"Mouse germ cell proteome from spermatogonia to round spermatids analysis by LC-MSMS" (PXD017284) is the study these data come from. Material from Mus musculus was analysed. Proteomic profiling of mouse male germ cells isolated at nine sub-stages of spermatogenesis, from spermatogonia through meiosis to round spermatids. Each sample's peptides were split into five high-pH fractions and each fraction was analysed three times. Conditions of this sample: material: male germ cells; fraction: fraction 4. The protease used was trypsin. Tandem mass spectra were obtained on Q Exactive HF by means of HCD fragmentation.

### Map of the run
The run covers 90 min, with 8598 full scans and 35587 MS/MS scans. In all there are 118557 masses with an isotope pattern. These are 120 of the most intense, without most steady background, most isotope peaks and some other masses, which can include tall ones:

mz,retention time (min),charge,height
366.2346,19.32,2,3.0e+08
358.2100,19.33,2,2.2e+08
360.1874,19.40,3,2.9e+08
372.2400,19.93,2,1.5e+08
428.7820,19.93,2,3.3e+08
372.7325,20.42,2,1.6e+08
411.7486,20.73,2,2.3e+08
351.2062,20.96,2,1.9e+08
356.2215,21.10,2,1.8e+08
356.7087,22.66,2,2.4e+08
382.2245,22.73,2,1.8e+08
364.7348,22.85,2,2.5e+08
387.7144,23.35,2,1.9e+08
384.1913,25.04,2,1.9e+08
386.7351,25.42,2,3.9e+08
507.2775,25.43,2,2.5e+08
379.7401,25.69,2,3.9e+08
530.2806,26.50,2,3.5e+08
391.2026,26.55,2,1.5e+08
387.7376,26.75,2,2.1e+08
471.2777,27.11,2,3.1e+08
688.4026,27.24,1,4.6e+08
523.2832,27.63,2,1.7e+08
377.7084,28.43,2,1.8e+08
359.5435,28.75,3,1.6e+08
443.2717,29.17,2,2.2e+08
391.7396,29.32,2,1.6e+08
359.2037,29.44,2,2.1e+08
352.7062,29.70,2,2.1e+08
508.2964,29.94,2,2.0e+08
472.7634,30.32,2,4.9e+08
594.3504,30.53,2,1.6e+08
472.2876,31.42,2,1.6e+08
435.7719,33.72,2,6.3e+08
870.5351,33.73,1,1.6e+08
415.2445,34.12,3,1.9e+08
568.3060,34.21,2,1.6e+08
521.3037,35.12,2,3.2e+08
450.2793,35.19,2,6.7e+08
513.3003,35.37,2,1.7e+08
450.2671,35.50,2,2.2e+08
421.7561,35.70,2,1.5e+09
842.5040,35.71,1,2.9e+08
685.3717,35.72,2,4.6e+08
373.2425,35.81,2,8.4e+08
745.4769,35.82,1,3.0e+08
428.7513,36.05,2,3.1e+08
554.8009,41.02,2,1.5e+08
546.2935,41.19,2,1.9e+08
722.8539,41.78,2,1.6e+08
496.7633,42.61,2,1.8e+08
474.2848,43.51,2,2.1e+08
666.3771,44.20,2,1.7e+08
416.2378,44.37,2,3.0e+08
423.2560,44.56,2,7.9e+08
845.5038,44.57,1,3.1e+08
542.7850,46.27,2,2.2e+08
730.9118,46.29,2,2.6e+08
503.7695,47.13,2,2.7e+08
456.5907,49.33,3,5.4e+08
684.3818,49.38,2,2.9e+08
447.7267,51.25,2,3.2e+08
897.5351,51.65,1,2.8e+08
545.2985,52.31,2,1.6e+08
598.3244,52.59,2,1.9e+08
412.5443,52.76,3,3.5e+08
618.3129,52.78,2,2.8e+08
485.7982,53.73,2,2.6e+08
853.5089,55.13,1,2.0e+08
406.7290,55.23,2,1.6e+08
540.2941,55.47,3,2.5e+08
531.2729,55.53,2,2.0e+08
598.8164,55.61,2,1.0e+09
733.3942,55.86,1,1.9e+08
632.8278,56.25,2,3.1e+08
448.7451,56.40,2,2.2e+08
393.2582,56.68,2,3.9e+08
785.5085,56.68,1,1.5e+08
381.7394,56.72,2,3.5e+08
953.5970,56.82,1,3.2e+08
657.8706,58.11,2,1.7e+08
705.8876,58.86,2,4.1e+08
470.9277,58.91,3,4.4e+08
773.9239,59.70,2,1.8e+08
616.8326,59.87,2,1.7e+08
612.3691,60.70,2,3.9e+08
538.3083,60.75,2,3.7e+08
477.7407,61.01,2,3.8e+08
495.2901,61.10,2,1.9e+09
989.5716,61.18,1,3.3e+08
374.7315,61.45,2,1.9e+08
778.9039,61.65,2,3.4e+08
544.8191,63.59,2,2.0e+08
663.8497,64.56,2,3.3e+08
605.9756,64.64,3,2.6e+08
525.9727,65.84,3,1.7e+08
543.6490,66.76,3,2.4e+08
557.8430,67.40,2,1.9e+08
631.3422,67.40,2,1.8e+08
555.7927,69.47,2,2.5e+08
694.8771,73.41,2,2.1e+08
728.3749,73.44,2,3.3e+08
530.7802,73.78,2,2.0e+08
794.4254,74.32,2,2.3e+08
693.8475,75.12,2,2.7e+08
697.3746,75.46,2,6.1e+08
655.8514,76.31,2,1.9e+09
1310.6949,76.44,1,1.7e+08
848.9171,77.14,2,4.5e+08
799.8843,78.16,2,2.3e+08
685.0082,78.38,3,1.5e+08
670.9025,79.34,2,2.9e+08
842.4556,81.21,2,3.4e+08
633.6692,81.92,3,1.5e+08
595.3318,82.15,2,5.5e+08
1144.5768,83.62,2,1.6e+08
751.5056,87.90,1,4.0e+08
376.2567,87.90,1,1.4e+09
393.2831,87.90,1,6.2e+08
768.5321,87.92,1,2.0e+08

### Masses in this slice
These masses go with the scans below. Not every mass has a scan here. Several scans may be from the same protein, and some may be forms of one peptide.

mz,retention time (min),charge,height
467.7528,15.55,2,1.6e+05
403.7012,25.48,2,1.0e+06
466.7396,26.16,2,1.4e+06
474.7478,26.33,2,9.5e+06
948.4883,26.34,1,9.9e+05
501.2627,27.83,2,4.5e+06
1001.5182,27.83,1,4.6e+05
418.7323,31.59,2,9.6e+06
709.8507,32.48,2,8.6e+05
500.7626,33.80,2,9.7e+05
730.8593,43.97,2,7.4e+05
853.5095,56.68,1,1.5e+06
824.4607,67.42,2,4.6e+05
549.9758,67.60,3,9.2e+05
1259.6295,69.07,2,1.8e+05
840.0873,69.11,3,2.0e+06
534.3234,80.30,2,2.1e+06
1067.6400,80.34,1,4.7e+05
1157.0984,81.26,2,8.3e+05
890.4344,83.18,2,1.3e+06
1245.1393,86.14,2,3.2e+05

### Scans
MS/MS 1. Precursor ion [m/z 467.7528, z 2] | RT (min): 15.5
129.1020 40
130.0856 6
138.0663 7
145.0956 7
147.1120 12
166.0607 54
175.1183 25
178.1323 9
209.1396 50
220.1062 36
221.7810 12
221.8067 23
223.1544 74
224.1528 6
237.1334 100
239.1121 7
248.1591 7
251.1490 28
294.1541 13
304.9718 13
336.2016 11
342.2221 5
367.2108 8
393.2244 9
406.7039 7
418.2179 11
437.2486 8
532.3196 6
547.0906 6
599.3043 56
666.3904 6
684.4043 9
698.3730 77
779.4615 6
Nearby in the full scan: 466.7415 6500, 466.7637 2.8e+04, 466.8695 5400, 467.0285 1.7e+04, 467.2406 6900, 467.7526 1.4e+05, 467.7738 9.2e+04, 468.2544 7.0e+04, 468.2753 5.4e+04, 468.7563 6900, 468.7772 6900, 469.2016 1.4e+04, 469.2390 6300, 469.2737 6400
Fragment assignments:
175.1183	y1
599.3043	y5
698.3730	y6
418.2179	y7++
237.1334	b2
336.2016	b3
393.2244	b4
209.1396	a2
294.1541	internal-HVG
Plausible peptides:
1. VHVGHVMR | 98%
From: Solute carrier family 4 (anion exchanger), member 1, adaptor protein (Slc4a1ap, E9PX68)

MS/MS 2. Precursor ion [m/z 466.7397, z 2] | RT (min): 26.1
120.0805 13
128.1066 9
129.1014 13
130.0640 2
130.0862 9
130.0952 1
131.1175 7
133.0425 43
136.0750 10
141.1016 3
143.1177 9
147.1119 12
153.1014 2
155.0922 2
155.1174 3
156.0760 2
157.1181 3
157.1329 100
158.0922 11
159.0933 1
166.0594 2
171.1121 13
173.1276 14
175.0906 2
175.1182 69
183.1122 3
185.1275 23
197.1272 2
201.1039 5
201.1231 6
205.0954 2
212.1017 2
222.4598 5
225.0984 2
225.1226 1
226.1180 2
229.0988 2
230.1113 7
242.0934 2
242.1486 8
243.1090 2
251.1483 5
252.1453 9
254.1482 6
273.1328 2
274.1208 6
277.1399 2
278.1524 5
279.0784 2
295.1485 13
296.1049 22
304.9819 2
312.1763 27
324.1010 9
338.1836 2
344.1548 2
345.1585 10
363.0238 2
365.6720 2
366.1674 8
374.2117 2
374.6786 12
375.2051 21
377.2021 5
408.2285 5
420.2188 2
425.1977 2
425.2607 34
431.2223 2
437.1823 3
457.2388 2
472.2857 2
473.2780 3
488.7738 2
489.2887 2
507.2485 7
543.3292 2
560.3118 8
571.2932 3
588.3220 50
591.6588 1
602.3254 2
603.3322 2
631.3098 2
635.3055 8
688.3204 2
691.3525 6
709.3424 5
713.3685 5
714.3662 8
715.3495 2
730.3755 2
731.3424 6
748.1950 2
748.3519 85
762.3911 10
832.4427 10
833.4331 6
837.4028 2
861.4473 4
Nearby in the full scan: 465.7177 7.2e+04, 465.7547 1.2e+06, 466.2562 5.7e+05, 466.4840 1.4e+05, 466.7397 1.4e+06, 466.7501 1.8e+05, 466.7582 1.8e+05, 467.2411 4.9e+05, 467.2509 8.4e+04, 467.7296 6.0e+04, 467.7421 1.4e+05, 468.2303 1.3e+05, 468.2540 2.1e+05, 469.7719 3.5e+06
Fragment assignments:
175.1182	y1
312.1763	y2
425.2607	y3
588.3220	y4
748.3519	y5
374.6786	y5++
431.2223	y6++
185.1275	b2
345.1585	b3
158.0922	y1-NH3
295.1485	y2-NH3
571.2932	y4-NH3
366.1674	y5-NH3++
157.1329	a2
251.1483	internal-IH
274.1208	internal-LC(+57.02)
296.1049	internal-C(+57.02)Y-CO
324.1010	internal-C(+57.02)Y
437.1823	internal-LC(+57.02)Y
133.0425	immonium C(cam)
136.0750	immonium Y
159.0933	y1-NH3 13C
Plausible peptides:
1. ALC(+57.02)YIHR | 99%
From: General transcription factor IIH subunit 3 (Gtf2h3, Q8VD76)

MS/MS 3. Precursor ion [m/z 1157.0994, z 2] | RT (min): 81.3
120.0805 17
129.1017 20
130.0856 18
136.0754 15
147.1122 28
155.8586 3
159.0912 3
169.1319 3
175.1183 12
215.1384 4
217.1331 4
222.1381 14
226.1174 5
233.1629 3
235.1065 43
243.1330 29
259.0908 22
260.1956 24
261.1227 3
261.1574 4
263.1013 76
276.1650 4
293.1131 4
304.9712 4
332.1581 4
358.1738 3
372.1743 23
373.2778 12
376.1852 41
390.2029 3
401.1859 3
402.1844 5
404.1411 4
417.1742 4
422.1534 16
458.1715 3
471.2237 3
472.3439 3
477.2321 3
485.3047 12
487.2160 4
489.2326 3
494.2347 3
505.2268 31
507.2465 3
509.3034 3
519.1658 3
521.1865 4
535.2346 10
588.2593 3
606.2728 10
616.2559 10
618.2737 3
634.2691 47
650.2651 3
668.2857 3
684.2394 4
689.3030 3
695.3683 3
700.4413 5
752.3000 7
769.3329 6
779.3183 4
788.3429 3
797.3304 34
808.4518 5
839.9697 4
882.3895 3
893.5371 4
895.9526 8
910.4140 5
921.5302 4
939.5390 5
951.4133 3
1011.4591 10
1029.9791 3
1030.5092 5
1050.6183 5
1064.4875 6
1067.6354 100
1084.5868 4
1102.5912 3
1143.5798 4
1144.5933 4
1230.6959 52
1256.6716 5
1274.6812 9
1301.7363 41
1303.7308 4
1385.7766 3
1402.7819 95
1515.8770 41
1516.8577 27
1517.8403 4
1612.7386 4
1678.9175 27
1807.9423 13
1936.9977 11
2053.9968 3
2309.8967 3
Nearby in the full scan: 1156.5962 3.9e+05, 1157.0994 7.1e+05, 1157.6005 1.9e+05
Fragment assignments:
147.1122	y1
260.1956	y2
373.2778	y3
472.3439	y4
700.4413	y6
1067.6354	y9
1230.6959	y10
1301.7363	y11
1402.7819	y12
1515.8770	y13
1678.9175	y14
839.9697	y14++
1936.9977	y16
263.1013	b2
376.1852	b3
505.2268	b4
634.2691	b5
797.3304	b6
910.4140	b7
1011.4591	b8
1612.7386	b13
129.1017	y1-H2O
130.0856	y1-NH3
1050.6183	y9-NH3
358.1738	b3-H2O
487.2160	b4-H2O
616.2559	b5-H2O
779.3183	b6-H2O
1064.4875	b9-H2O
235.1065	a2
477.2321	a4
606.2728	a5
769.3329	a6
215.1384	internal-IT
233.1629	internal-FI-CO
243.1330	internal-IE
259.0908	internal-EE
261.1227	internal-YP
261.1574	internal-FI
293.1131	internal-EY
332.1581	internal-AYP
372.1743	internal-IEE
390.2029	internal-FIE
404.1411	internal-EEY-H2O
422.1534	internal-EEY
535.2346	internal-IEEY
120.0805	immonium F
136.0754	immonium Y
Plausible peptides:
1. DFIEEYITAYPNRPMVLLK isolated at M+1 | 99%
From: Histone-lysine N-methyltransferase SETDB1 (Setdb1, O88974)

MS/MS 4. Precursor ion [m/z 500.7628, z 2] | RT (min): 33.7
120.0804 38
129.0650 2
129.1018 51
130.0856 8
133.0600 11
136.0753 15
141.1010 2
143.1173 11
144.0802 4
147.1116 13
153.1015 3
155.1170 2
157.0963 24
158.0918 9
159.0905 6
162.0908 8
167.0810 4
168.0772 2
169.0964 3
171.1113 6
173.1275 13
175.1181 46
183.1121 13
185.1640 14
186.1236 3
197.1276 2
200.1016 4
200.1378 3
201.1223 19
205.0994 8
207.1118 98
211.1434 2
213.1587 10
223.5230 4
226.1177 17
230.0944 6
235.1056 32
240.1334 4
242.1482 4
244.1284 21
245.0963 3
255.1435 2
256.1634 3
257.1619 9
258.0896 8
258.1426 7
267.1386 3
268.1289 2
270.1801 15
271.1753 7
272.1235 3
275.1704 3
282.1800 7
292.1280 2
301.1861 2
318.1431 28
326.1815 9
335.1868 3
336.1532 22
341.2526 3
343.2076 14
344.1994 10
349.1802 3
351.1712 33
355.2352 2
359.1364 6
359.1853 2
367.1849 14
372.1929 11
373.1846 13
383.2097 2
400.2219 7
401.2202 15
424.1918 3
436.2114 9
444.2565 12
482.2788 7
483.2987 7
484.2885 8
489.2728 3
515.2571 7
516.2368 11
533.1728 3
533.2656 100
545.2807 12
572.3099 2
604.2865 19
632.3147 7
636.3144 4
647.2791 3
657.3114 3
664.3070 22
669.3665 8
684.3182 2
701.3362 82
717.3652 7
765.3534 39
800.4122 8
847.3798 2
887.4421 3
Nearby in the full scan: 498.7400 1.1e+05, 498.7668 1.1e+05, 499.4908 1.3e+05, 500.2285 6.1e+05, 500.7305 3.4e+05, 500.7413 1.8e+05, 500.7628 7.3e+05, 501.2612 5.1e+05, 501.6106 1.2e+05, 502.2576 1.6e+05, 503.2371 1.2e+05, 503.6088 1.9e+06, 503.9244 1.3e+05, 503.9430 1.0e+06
Fragment assignments:
175.1181	y1
343.2076	y3
444.2565	y4
604.2865	y5
701.3362	y6
351.1712	y6++
800.4122	y7
887.4421	y8
201.1223	b2
158.0918	y1-NH3
326.1815	y3-NH3
684.3182	y6-NH3
183.1121	b2-H2O
282.1800	b3-H2O
173.1275	a2
359.1364	internal-PC(+57.02)T
Plausible peptides:
1. LSVPC(+57.02)TPAR | 99%
From: Nucleolar and spindle-associated protein 1 (Nusap1, Q9ERH4)

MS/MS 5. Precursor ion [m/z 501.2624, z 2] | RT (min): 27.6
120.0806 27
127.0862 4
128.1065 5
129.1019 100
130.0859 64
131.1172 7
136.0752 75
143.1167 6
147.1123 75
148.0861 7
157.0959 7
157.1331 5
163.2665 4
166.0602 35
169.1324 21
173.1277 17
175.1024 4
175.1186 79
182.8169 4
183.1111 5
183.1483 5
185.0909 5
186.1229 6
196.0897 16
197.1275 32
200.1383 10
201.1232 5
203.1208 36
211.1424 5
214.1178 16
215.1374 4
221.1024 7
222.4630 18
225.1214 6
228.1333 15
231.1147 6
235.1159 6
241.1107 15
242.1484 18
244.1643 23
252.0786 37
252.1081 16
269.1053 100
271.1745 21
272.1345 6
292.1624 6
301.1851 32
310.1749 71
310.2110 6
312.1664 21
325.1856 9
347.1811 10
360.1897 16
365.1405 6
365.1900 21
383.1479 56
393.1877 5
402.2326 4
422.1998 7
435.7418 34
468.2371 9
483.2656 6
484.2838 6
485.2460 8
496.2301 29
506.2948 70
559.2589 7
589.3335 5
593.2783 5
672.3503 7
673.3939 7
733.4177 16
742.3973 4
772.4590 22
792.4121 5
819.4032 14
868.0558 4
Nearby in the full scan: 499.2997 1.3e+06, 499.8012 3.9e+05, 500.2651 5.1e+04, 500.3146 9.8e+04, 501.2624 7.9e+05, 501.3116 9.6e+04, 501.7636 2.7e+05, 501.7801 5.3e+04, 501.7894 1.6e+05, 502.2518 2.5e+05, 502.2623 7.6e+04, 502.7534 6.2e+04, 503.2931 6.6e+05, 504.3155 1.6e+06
Fragment assignments:
147.1123	y1
310.1749	y2
506.2948	y4
733.4177	y6
435.7418	y7++
269.1053	b2
383.1479	b3
496.2301	b4
593.2783	b5
129.1019	y1-H2O
130.0859	y1-NH3
292.1624	y2-H2O
365.1405	b3-H2O
241.1107	a2
468.2371	a4
169.1324	internal-PV-CO
183.1483	internal-IP-CO
197.1275	internal-PV
200.1383	internal-NI-CO
211.1424	internal-IP
228.1333	internal-NI
252.1081	internal-HN
310.2110	internal-IPV
325.1856	internal-NIP
360.1897	internal-PVY
365.1900	internal-HNI
136.0752	immonium Y
Plausible peptides:
1. MHNIPVYK | 99%
From: Large ribosomal subunit protein mL49 (Mrpl49, Q9CQ40)

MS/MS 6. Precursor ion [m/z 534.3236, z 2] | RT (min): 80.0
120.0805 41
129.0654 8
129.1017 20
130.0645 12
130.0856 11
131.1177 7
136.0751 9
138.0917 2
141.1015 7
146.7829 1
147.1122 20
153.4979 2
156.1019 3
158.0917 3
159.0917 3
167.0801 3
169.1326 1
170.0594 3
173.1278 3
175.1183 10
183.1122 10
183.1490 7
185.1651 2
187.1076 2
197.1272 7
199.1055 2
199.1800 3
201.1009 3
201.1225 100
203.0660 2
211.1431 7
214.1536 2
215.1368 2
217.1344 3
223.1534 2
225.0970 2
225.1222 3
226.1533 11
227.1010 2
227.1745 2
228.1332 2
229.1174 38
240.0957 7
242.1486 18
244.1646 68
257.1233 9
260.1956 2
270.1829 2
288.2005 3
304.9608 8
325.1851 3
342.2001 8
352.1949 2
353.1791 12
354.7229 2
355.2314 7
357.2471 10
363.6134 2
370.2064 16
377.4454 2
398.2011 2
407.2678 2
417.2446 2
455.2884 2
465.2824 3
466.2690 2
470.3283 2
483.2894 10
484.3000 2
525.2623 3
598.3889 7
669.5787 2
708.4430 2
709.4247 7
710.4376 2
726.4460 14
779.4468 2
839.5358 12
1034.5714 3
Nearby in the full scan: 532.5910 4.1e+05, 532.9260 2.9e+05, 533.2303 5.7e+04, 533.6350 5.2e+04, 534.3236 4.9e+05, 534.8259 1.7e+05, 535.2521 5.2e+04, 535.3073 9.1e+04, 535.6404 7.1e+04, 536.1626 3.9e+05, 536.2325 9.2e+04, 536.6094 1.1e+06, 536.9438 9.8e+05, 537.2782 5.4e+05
Fragment assignments:
147.1122	y1
244.1646	y2
357.2471	y3
470.3283	y4
598.3889	y5
726.4460	y6
839.5358	y7
229.1174	b2
342.2001	b3
129.1017	y1-H2O
130.0856	y1-NH3
226.1533	y2-H2O
709.4247	y6-NH3
201.1225	a2
183.1490	internal-LP-CO
199.1800	internal-LL-CO
211.1431	internal-LP
214.1536	internal-LQ-CO
227.1745	internal-LL
242.1486	internal-LQ
257.1233	internal-QQ
355.2314	internal-LLQ
370.2064	internal-LQQ
483.2894	internal-LLQQ
Plausible peptides:
1. DLLQQLLPK | 99%
From: General transcription factor IIH subunit 1 (Gtf2h1, Q9DBA9)

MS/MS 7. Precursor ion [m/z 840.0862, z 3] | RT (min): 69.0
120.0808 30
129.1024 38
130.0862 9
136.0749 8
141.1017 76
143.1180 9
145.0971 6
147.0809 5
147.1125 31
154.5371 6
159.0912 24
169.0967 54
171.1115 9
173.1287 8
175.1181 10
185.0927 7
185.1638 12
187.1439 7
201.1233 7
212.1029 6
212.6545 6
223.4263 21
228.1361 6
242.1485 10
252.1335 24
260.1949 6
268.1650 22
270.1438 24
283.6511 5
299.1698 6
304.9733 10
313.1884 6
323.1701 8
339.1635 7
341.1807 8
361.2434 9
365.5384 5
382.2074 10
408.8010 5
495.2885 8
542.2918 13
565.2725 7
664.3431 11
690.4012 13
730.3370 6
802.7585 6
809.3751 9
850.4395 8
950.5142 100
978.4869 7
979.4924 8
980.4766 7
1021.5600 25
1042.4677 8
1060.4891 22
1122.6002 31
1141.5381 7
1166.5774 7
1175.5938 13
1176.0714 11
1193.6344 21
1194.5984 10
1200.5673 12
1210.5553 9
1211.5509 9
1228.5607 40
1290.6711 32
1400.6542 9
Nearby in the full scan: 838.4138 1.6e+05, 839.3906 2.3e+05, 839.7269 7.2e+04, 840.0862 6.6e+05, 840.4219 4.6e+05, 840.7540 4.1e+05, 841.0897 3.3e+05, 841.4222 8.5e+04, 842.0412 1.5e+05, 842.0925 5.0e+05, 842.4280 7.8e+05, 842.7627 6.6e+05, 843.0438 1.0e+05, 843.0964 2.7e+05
Fragment assignments:
147.1125	y1
260.1949	y2
361.2434	y3
690.4012	y6
950.5142	y8
1021.5600	y9
1122.6002	y10
1193.6344	y11
1175.5938	y21++
169.0967	b2
1141.5381	b10
1228.5607	b11
129.1024	y1-H2O
130.0862	y1-NH3
1166.5774	y21-H2O++
1210.5553	b11-H2O
1211.5509	b11-NH3
141.1017	a2
173.1287	internal-SL-CO
185.0927	internal-PS
201.1233	internal-SL
252.1335	internal-PAT-H2O
270.1438	internal-PAT
341.1807	internal-PATA
136.0749	immonium Y
159.0912	immonium W
Plausible peptides:
1. APPYREPSWGSPATAPYSLETLK | 99%
From: Solute carrier family 4 (anion exchanger), member 1, adaptor protein (Slc4a1ap, E9PX68)

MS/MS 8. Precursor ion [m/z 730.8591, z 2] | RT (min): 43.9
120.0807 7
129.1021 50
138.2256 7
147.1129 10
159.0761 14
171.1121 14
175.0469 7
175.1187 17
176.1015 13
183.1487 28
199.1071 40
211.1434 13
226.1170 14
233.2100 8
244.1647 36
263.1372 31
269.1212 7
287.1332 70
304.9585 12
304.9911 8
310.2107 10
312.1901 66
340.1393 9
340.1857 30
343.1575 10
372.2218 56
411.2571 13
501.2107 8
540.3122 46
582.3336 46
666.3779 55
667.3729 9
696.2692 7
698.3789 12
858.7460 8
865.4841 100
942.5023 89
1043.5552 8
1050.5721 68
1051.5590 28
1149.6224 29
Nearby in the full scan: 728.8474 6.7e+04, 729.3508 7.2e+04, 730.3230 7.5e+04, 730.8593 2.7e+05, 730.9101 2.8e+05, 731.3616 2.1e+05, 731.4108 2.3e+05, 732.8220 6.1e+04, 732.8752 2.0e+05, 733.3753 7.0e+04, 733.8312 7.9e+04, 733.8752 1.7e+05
Fragment assignments:
147.1129	y1
372.2218	y3
540.3122	y5
698.3789	y7
942.5023	y9
1043.5552	y10
159.0761	b2
287.1332	b3
129.1021	y1-H2O
269.1212	b3-H2O
501.2107	b5-H2O
120.0807	immonium F
Plausible peptides:
1. TGQMTPFGTPAPQK | 99%
From: DNA excision repair protein ERCC-6 (Ercc6, F8VPZ5)

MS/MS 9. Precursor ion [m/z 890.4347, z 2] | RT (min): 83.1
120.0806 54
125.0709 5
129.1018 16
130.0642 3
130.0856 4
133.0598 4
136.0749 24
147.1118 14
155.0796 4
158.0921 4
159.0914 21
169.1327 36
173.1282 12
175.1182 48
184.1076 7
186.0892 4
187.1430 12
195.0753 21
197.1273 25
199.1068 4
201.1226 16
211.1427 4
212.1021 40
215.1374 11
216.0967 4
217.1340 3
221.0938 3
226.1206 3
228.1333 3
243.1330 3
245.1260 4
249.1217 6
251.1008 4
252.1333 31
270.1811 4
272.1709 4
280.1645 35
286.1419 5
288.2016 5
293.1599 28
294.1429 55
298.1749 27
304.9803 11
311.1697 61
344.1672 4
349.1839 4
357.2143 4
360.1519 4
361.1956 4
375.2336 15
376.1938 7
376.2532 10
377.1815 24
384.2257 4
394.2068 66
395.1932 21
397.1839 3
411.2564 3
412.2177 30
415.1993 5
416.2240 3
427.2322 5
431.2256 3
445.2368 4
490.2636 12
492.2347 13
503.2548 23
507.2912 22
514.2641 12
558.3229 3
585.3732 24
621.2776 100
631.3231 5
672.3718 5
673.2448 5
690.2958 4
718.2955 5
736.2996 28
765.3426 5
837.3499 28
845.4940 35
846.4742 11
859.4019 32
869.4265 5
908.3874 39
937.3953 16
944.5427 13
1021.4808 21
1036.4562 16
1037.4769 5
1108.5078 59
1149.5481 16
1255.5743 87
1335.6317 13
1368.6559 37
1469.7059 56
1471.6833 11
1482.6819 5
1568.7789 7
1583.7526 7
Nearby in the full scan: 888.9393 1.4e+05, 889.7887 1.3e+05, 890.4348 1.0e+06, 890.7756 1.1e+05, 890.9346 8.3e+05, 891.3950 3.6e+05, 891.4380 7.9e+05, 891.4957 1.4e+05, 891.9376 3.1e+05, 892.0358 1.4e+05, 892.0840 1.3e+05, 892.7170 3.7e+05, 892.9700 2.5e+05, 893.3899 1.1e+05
Fragment assignments:
175.1182	y1
361.1956	y2
492.2347	y3
621.2776	y4
736.2996	y5
837.3499	y6
908.3874	y7
1021.4808	y8
1108.5078	y9
1255.5743	y10
1368.6559	y11
1469.7059	y12
1568.7789	y13
212.1021	b2
311.1697	b3
412.2177	b4
672.3718	b6
158.0921	y1-NH3
344.1672	y2-NH3
718.2955	y5-H2O
195.0753	b2-NH3
293.1599	b3-H2O
294.1429	b3-NH3
394.2068	b4-H2O
395.1932	b4-NH3
507.2912	b5-H2O
184.1076	a2
384.2257	a4
169.1327	internal-PV-CO
173.1282	internal-VT-CO
187.1430	internal-TI-CO
197.1273	internal-PV
201.1226	internal-VT
215.1374	internal-TI
280.1645	internal-PVT-H2O
298.1749	internal-PVT
411.2564	internal-PVTI
558.3229	internal-PVTIF
120.0806	immonium F
159.0914	immonium W
Plausible peptides:
1. NPVTIFSLATN(+0.98)EMWR | 99%
From: Single-stranded DNA-binding protein (Ssbp1, Q8R2K3)

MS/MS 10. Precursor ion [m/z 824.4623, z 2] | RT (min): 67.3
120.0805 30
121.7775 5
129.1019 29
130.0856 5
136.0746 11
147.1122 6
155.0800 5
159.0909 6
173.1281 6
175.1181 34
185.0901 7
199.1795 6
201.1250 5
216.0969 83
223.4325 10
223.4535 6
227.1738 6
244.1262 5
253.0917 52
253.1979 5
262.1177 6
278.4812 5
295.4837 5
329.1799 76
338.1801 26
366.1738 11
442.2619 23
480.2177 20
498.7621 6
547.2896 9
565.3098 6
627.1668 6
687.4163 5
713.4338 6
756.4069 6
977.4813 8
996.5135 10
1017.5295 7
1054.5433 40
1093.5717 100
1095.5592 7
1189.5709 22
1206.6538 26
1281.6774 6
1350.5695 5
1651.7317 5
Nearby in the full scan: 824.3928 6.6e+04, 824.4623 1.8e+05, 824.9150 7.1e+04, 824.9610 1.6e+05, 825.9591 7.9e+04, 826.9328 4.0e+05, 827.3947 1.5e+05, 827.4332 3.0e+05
Fragment assignments:
175.1181	y1
338.1801	y2
996.5135	y8
498.7621	y8++
1093.5717	y9
547.2896	y9++
1206.6538	y10
216.0969	b2
329.1799	b3
442.2619	b4
199.1795	internal-LI-CO
227.1738	internal-LI
136.0746	immonium Y
Plausible peptides:
1. SQLILPPPIHVDYR | 99%
From: General transcription factor IIH subunit 3 (Gtf2h3, Q8VD76)

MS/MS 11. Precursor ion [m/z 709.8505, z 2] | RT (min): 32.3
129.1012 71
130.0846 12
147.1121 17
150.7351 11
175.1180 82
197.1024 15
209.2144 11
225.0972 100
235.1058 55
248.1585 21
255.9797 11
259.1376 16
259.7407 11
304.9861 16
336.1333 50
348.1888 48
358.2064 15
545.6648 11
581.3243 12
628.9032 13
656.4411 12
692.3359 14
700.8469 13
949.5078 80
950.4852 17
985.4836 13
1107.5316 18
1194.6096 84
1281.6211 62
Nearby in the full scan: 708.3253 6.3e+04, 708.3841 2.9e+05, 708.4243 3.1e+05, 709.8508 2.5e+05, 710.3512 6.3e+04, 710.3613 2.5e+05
Fragment assignments:
175.1180	y1
949.5078	y9
1194.6096	y12
225.0972	b2
197.1024	a2
700.8469	p-H2O++
Plausible peptides:
1. HSSGTPASVGSLYR | 90%
From: Chromobox protein homolog 8 (Cbx8, Q9QXV1)

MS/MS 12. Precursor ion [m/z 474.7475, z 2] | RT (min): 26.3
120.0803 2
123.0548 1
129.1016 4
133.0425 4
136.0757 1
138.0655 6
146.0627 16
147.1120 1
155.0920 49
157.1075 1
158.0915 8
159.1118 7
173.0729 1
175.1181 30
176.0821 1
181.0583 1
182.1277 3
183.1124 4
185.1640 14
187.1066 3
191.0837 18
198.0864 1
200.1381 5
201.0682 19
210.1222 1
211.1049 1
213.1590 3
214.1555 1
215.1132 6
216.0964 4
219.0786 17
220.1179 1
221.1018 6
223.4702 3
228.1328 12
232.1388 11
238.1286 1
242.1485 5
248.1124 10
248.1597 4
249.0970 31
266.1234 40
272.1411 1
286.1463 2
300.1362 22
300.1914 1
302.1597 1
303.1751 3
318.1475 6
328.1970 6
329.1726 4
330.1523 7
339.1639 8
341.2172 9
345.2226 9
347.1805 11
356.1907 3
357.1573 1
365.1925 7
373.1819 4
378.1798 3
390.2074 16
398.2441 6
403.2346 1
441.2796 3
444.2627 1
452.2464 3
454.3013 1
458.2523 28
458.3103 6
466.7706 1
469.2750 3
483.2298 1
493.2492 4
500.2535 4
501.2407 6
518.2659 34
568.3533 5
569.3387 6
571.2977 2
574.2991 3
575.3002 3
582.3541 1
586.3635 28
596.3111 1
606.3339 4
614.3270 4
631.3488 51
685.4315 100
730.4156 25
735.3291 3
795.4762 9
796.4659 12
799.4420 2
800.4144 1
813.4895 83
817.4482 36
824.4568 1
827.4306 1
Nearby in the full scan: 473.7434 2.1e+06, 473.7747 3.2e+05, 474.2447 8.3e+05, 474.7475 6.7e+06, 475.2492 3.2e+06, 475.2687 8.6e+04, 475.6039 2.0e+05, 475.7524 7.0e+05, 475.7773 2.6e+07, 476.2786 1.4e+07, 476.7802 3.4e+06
Fragment assignments:
175.1181	y1
303.1751	y2
390.2074	y3
518.2659	y4
631.3488	y5
730.4156	y6
817.4482	y7
219.0786	b2
318.1475	b3
157.1075	y1-H2O
158.0915	y1-NH3
286.1463	y2-NH3
373.1819	y3-NH3
500.2535	y4-H2O
501.2407	y4-NH3
614.3270	y5-NH3
799.4420	y7-H2O
800.4144	y7-NH3
201.0682	b2-H2O
300.1362	b3-H2O
191.0837	a2
300.1914	internal-SVL
341.2172	internal-VLQ
Plausible peptides:
1. MSVLQSQR | 99%
From: Histone-lysine N-methyltransferase SETDB1 (Setdb1, O88974)

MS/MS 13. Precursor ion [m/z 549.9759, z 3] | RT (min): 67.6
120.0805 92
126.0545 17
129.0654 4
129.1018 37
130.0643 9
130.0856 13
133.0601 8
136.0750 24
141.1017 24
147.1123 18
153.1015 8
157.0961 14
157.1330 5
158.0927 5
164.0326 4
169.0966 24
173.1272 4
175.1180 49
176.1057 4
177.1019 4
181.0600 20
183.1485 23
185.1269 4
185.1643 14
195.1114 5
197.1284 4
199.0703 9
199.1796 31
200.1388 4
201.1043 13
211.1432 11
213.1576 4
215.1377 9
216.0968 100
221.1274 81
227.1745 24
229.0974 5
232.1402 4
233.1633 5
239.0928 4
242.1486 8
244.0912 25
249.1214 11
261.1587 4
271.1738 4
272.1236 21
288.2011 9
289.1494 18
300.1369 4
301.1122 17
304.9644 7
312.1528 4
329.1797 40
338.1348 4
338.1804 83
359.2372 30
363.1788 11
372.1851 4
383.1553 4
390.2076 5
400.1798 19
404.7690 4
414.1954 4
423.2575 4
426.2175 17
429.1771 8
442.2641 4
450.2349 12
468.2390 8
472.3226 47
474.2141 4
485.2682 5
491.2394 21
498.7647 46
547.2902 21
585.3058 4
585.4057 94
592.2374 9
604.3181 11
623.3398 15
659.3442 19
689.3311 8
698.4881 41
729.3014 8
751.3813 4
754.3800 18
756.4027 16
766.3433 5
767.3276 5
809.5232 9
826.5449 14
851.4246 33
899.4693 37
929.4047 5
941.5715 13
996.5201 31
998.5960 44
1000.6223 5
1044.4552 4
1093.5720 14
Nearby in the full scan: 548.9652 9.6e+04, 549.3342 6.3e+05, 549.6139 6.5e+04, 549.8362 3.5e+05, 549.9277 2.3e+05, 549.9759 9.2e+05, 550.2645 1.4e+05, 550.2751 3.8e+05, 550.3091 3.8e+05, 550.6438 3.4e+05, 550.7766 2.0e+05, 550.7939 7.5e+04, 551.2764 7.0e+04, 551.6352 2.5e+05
The same neutral mass as scan 10, at another charge and at about the same time. The peaks in common include that scan's b3, b4, y1, y2, y8, y8++, y9 and y9++.
Fragment assignments:
175.1180	y1
338.1804	y2
689.3311	y5
899.4693	y7
450.2349	y7++
996.5201	y8
498.7647	y8++
1093.5720	y9
547.2902	y9++
216.0968	b2
329.1797	b3
442.2641	b4
158.0927	y1-NH3
199.0703	b2-NH3
312.1528	b3-NH3
941.5715	b9-H2O
659.3442	internal-PPIHVD
136.0750	immonium Y
Plausible peptides:
1. SQLILPPPIHVDYR | 99%
From: General transcription factor IIH subunit 3 (Gtf2h3, Q8VD76)

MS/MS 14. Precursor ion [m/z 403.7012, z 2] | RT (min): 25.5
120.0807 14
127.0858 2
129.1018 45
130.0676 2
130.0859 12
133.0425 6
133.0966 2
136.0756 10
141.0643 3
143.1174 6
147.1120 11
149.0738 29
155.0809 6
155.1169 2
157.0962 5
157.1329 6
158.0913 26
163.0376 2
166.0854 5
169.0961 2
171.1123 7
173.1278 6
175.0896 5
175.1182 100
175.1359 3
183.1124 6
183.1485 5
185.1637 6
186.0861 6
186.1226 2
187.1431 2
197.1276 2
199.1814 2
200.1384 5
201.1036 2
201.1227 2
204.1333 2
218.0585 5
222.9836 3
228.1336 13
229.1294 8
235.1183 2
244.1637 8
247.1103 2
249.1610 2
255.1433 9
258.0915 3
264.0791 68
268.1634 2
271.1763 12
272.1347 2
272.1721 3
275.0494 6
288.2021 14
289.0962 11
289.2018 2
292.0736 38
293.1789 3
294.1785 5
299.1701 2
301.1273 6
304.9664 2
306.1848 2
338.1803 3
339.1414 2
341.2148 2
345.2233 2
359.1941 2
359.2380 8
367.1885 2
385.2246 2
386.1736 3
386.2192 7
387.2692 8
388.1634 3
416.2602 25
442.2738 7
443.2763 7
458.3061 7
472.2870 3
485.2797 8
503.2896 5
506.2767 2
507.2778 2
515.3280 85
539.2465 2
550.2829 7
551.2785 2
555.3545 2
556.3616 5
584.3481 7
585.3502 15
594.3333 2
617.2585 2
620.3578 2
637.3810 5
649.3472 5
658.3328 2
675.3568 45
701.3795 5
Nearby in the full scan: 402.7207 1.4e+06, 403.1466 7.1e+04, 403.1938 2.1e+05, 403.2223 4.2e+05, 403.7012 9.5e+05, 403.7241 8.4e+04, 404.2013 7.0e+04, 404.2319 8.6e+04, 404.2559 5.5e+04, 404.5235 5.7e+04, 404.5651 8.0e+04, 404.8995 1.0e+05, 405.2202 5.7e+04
Fragment assignments:
175.1182	y1
288.2021	y2
387.2692	y3
458.3061	y4
515.3280	y5
675.3568	y6
338.1803	y6++
292.0736	b2
158.0913	y1-NH3
271.1763	y2-NH3
658.3328	y6-NH3
264.0791	a2
143.1174	internal-AV-CO
171.1123	internal-AV
218.0585	internal-C(+57.02)G
228.1336	internal-GAV
289.0962	internal-C(+57.02)GA
341.2148	internal-GAVL
388.1634	internal-C(+57.02)GAV
133.0425	immonium C(cam)
Plausible peptides:
1. MC(+57.02)GAVLR | 99%
From: Ras-associating and dilute domain-containing protein (Radil, Q69Z89)

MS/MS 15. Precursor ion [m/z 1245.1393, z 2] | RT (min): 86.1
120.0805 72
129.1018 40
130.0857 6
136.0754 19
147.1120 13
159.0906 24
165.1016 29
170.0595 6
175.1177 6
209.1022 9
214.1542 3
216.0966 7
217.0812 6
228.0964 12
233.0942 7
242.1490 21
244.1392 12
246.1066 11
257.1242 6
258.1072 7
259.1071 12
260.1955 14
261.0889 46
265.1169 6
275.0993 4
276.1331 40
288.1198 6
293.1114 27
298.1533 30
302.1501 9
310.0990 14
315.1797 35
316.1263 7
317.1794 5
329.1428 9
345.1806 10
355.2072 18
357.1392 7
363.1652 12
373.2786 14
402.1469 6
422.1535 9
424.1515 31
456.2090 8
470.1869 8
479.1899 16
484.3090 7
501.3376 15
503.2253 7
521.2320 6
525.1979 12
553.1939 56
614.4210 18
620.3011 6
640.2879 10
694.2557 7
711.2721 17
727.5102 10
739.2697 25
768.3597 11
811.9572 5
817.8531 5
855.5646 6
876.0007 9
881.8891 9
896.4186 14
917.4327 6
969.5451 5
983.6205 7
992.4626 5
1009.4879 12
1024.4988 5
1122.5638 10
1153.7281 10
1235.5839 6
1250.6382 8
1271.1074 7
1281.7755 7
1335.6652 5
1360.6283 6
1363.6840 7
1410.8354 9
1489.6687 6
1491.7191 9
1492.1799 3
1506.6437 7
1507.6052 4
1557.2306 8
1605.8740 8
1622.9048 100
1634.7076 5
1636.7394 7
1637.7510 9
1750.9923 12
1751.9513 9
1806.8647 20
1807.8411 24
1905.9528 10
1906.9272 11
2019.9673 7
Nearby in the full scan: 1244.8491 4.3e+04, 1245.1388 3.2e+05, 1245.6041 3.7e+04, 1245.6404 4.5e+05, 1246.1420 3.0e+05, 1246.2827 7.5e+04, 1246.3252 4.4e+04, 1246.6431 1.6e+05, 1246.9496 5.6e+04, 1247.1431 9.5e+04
Fragment assignments:
147.1120	y1
260.1955	y2
373.2786	y3
501.3376	y4
614.4210	y5
727.5102	y6
855.5646	y7
983.6205	y8
1153.7281	y10
1281.7755	y11
1410.8354	y12
1622.9048	y14
811.9572	y14++
1750.9923	y15
876.0007	y15++
261.0889	b2
424.1515	b3
553.1939	b4
739.2697	b5
1506.6437	b12
1634.7076	b13
817.8531	b13++
881.8891	b14++
129.1018	y1-H2O
130.0857	y1-NH3
484.3090	y4-NH3
1605.8740	y14-NH3
233.0942	a2
525.1979	a4
711.2721	a5
422.1535	internal-EYE
470.1869	internal-PDEQ
479.1899	internal-YEW
640.2879	internal-PDEQGL
136.0754	immonium Y
159.0906	immonium W
Plausible peptides:
1. MEYEWKPDEQGLQQILQLLK | 99%
From: Transportin-1 (Tnpo1, Q8BFY9)

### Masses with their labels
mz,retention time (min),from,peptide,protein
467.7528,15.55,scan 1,VHVGHVMR,Slc4a1ap
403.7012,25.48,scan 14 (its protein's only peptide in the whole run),MC(+57.02)GAVLR,Radil (rests on one peptide)
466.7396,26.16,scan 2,ALC(+57.02)YIHR,Gtf2h3
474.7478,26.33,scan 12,MSVLQSQR,Setdb1
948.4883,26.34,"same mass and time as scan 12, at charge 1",MSVLQSQR,Setdb1
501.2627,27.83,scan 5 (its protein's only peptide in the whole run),MHNIPVYK,Mrpl49 (rests on one peptide)
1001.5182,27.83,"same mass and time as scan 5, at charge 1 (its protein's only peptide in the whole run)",MHNIPVYK,Mrpl49 (rests on one peptide)
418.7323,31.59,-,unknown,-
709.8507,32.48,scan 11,HSSGTPASVGSLYR,Cbx8
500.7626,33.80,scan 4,LSVPC(+57.02)TPAR,Nusap1
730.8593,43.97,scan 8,TGQMTPFGTPAPQK,Ercc6
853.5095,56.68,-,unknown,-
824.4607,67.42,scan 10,SQLILPPPIHVDYR,Gtf2h3
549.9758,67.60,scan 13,SQLILPPPIHVDYR,Gtf2h3
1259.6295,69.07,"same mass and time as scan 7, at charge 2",APPYREPSWGSPATAPYSLETLK,Slc4a1ap
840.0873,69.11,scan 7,APPYREPSWGSPATAPYSLETLK,Slc4a1ap
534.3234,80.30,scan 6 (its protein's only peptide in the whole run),DLLQQLLPK,Gtf2h1 (rests on one peptide)
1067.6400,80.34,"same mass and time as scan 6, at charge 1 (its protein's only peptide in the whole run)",DLLQQLLPK,Gtf2h1 (rests on one peptide)
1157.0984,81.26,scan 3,DFIEEYITAYPNRPMVLLK isolated at M+1,Setdb1
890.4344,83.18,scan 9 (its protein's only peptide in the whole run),NPVTIFSLATN(+0.98)EMWR,Ssbp1 (rests on one peptide)
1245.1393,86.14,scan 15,MEYEWKPDEQGLQQILQLLK,Tnpo1

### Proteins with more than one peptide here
- Scans 1 and 7: 2 peptides of Solute carrier family 4 (anion exchanger), member 1, adaptor protein (Slc4a1ap, E9PX68). These scans cover residues 97-119 and 203-210 of its 744 residues.
- Scans 2, 10 and 13: 2 peptides of General transcription factor IIH subunit 3 (Gtf2h3, Q8VD76). These scans cover residues 141-147 and 240-253 of its 309 residues.
- Scans 3 and 12: 2 peptides of Histone-lysine N-methyltransferase SETDB1 (Setdb1, O88974). These scans cover residues 331-349 and 1096-1103 of its 1307 residues.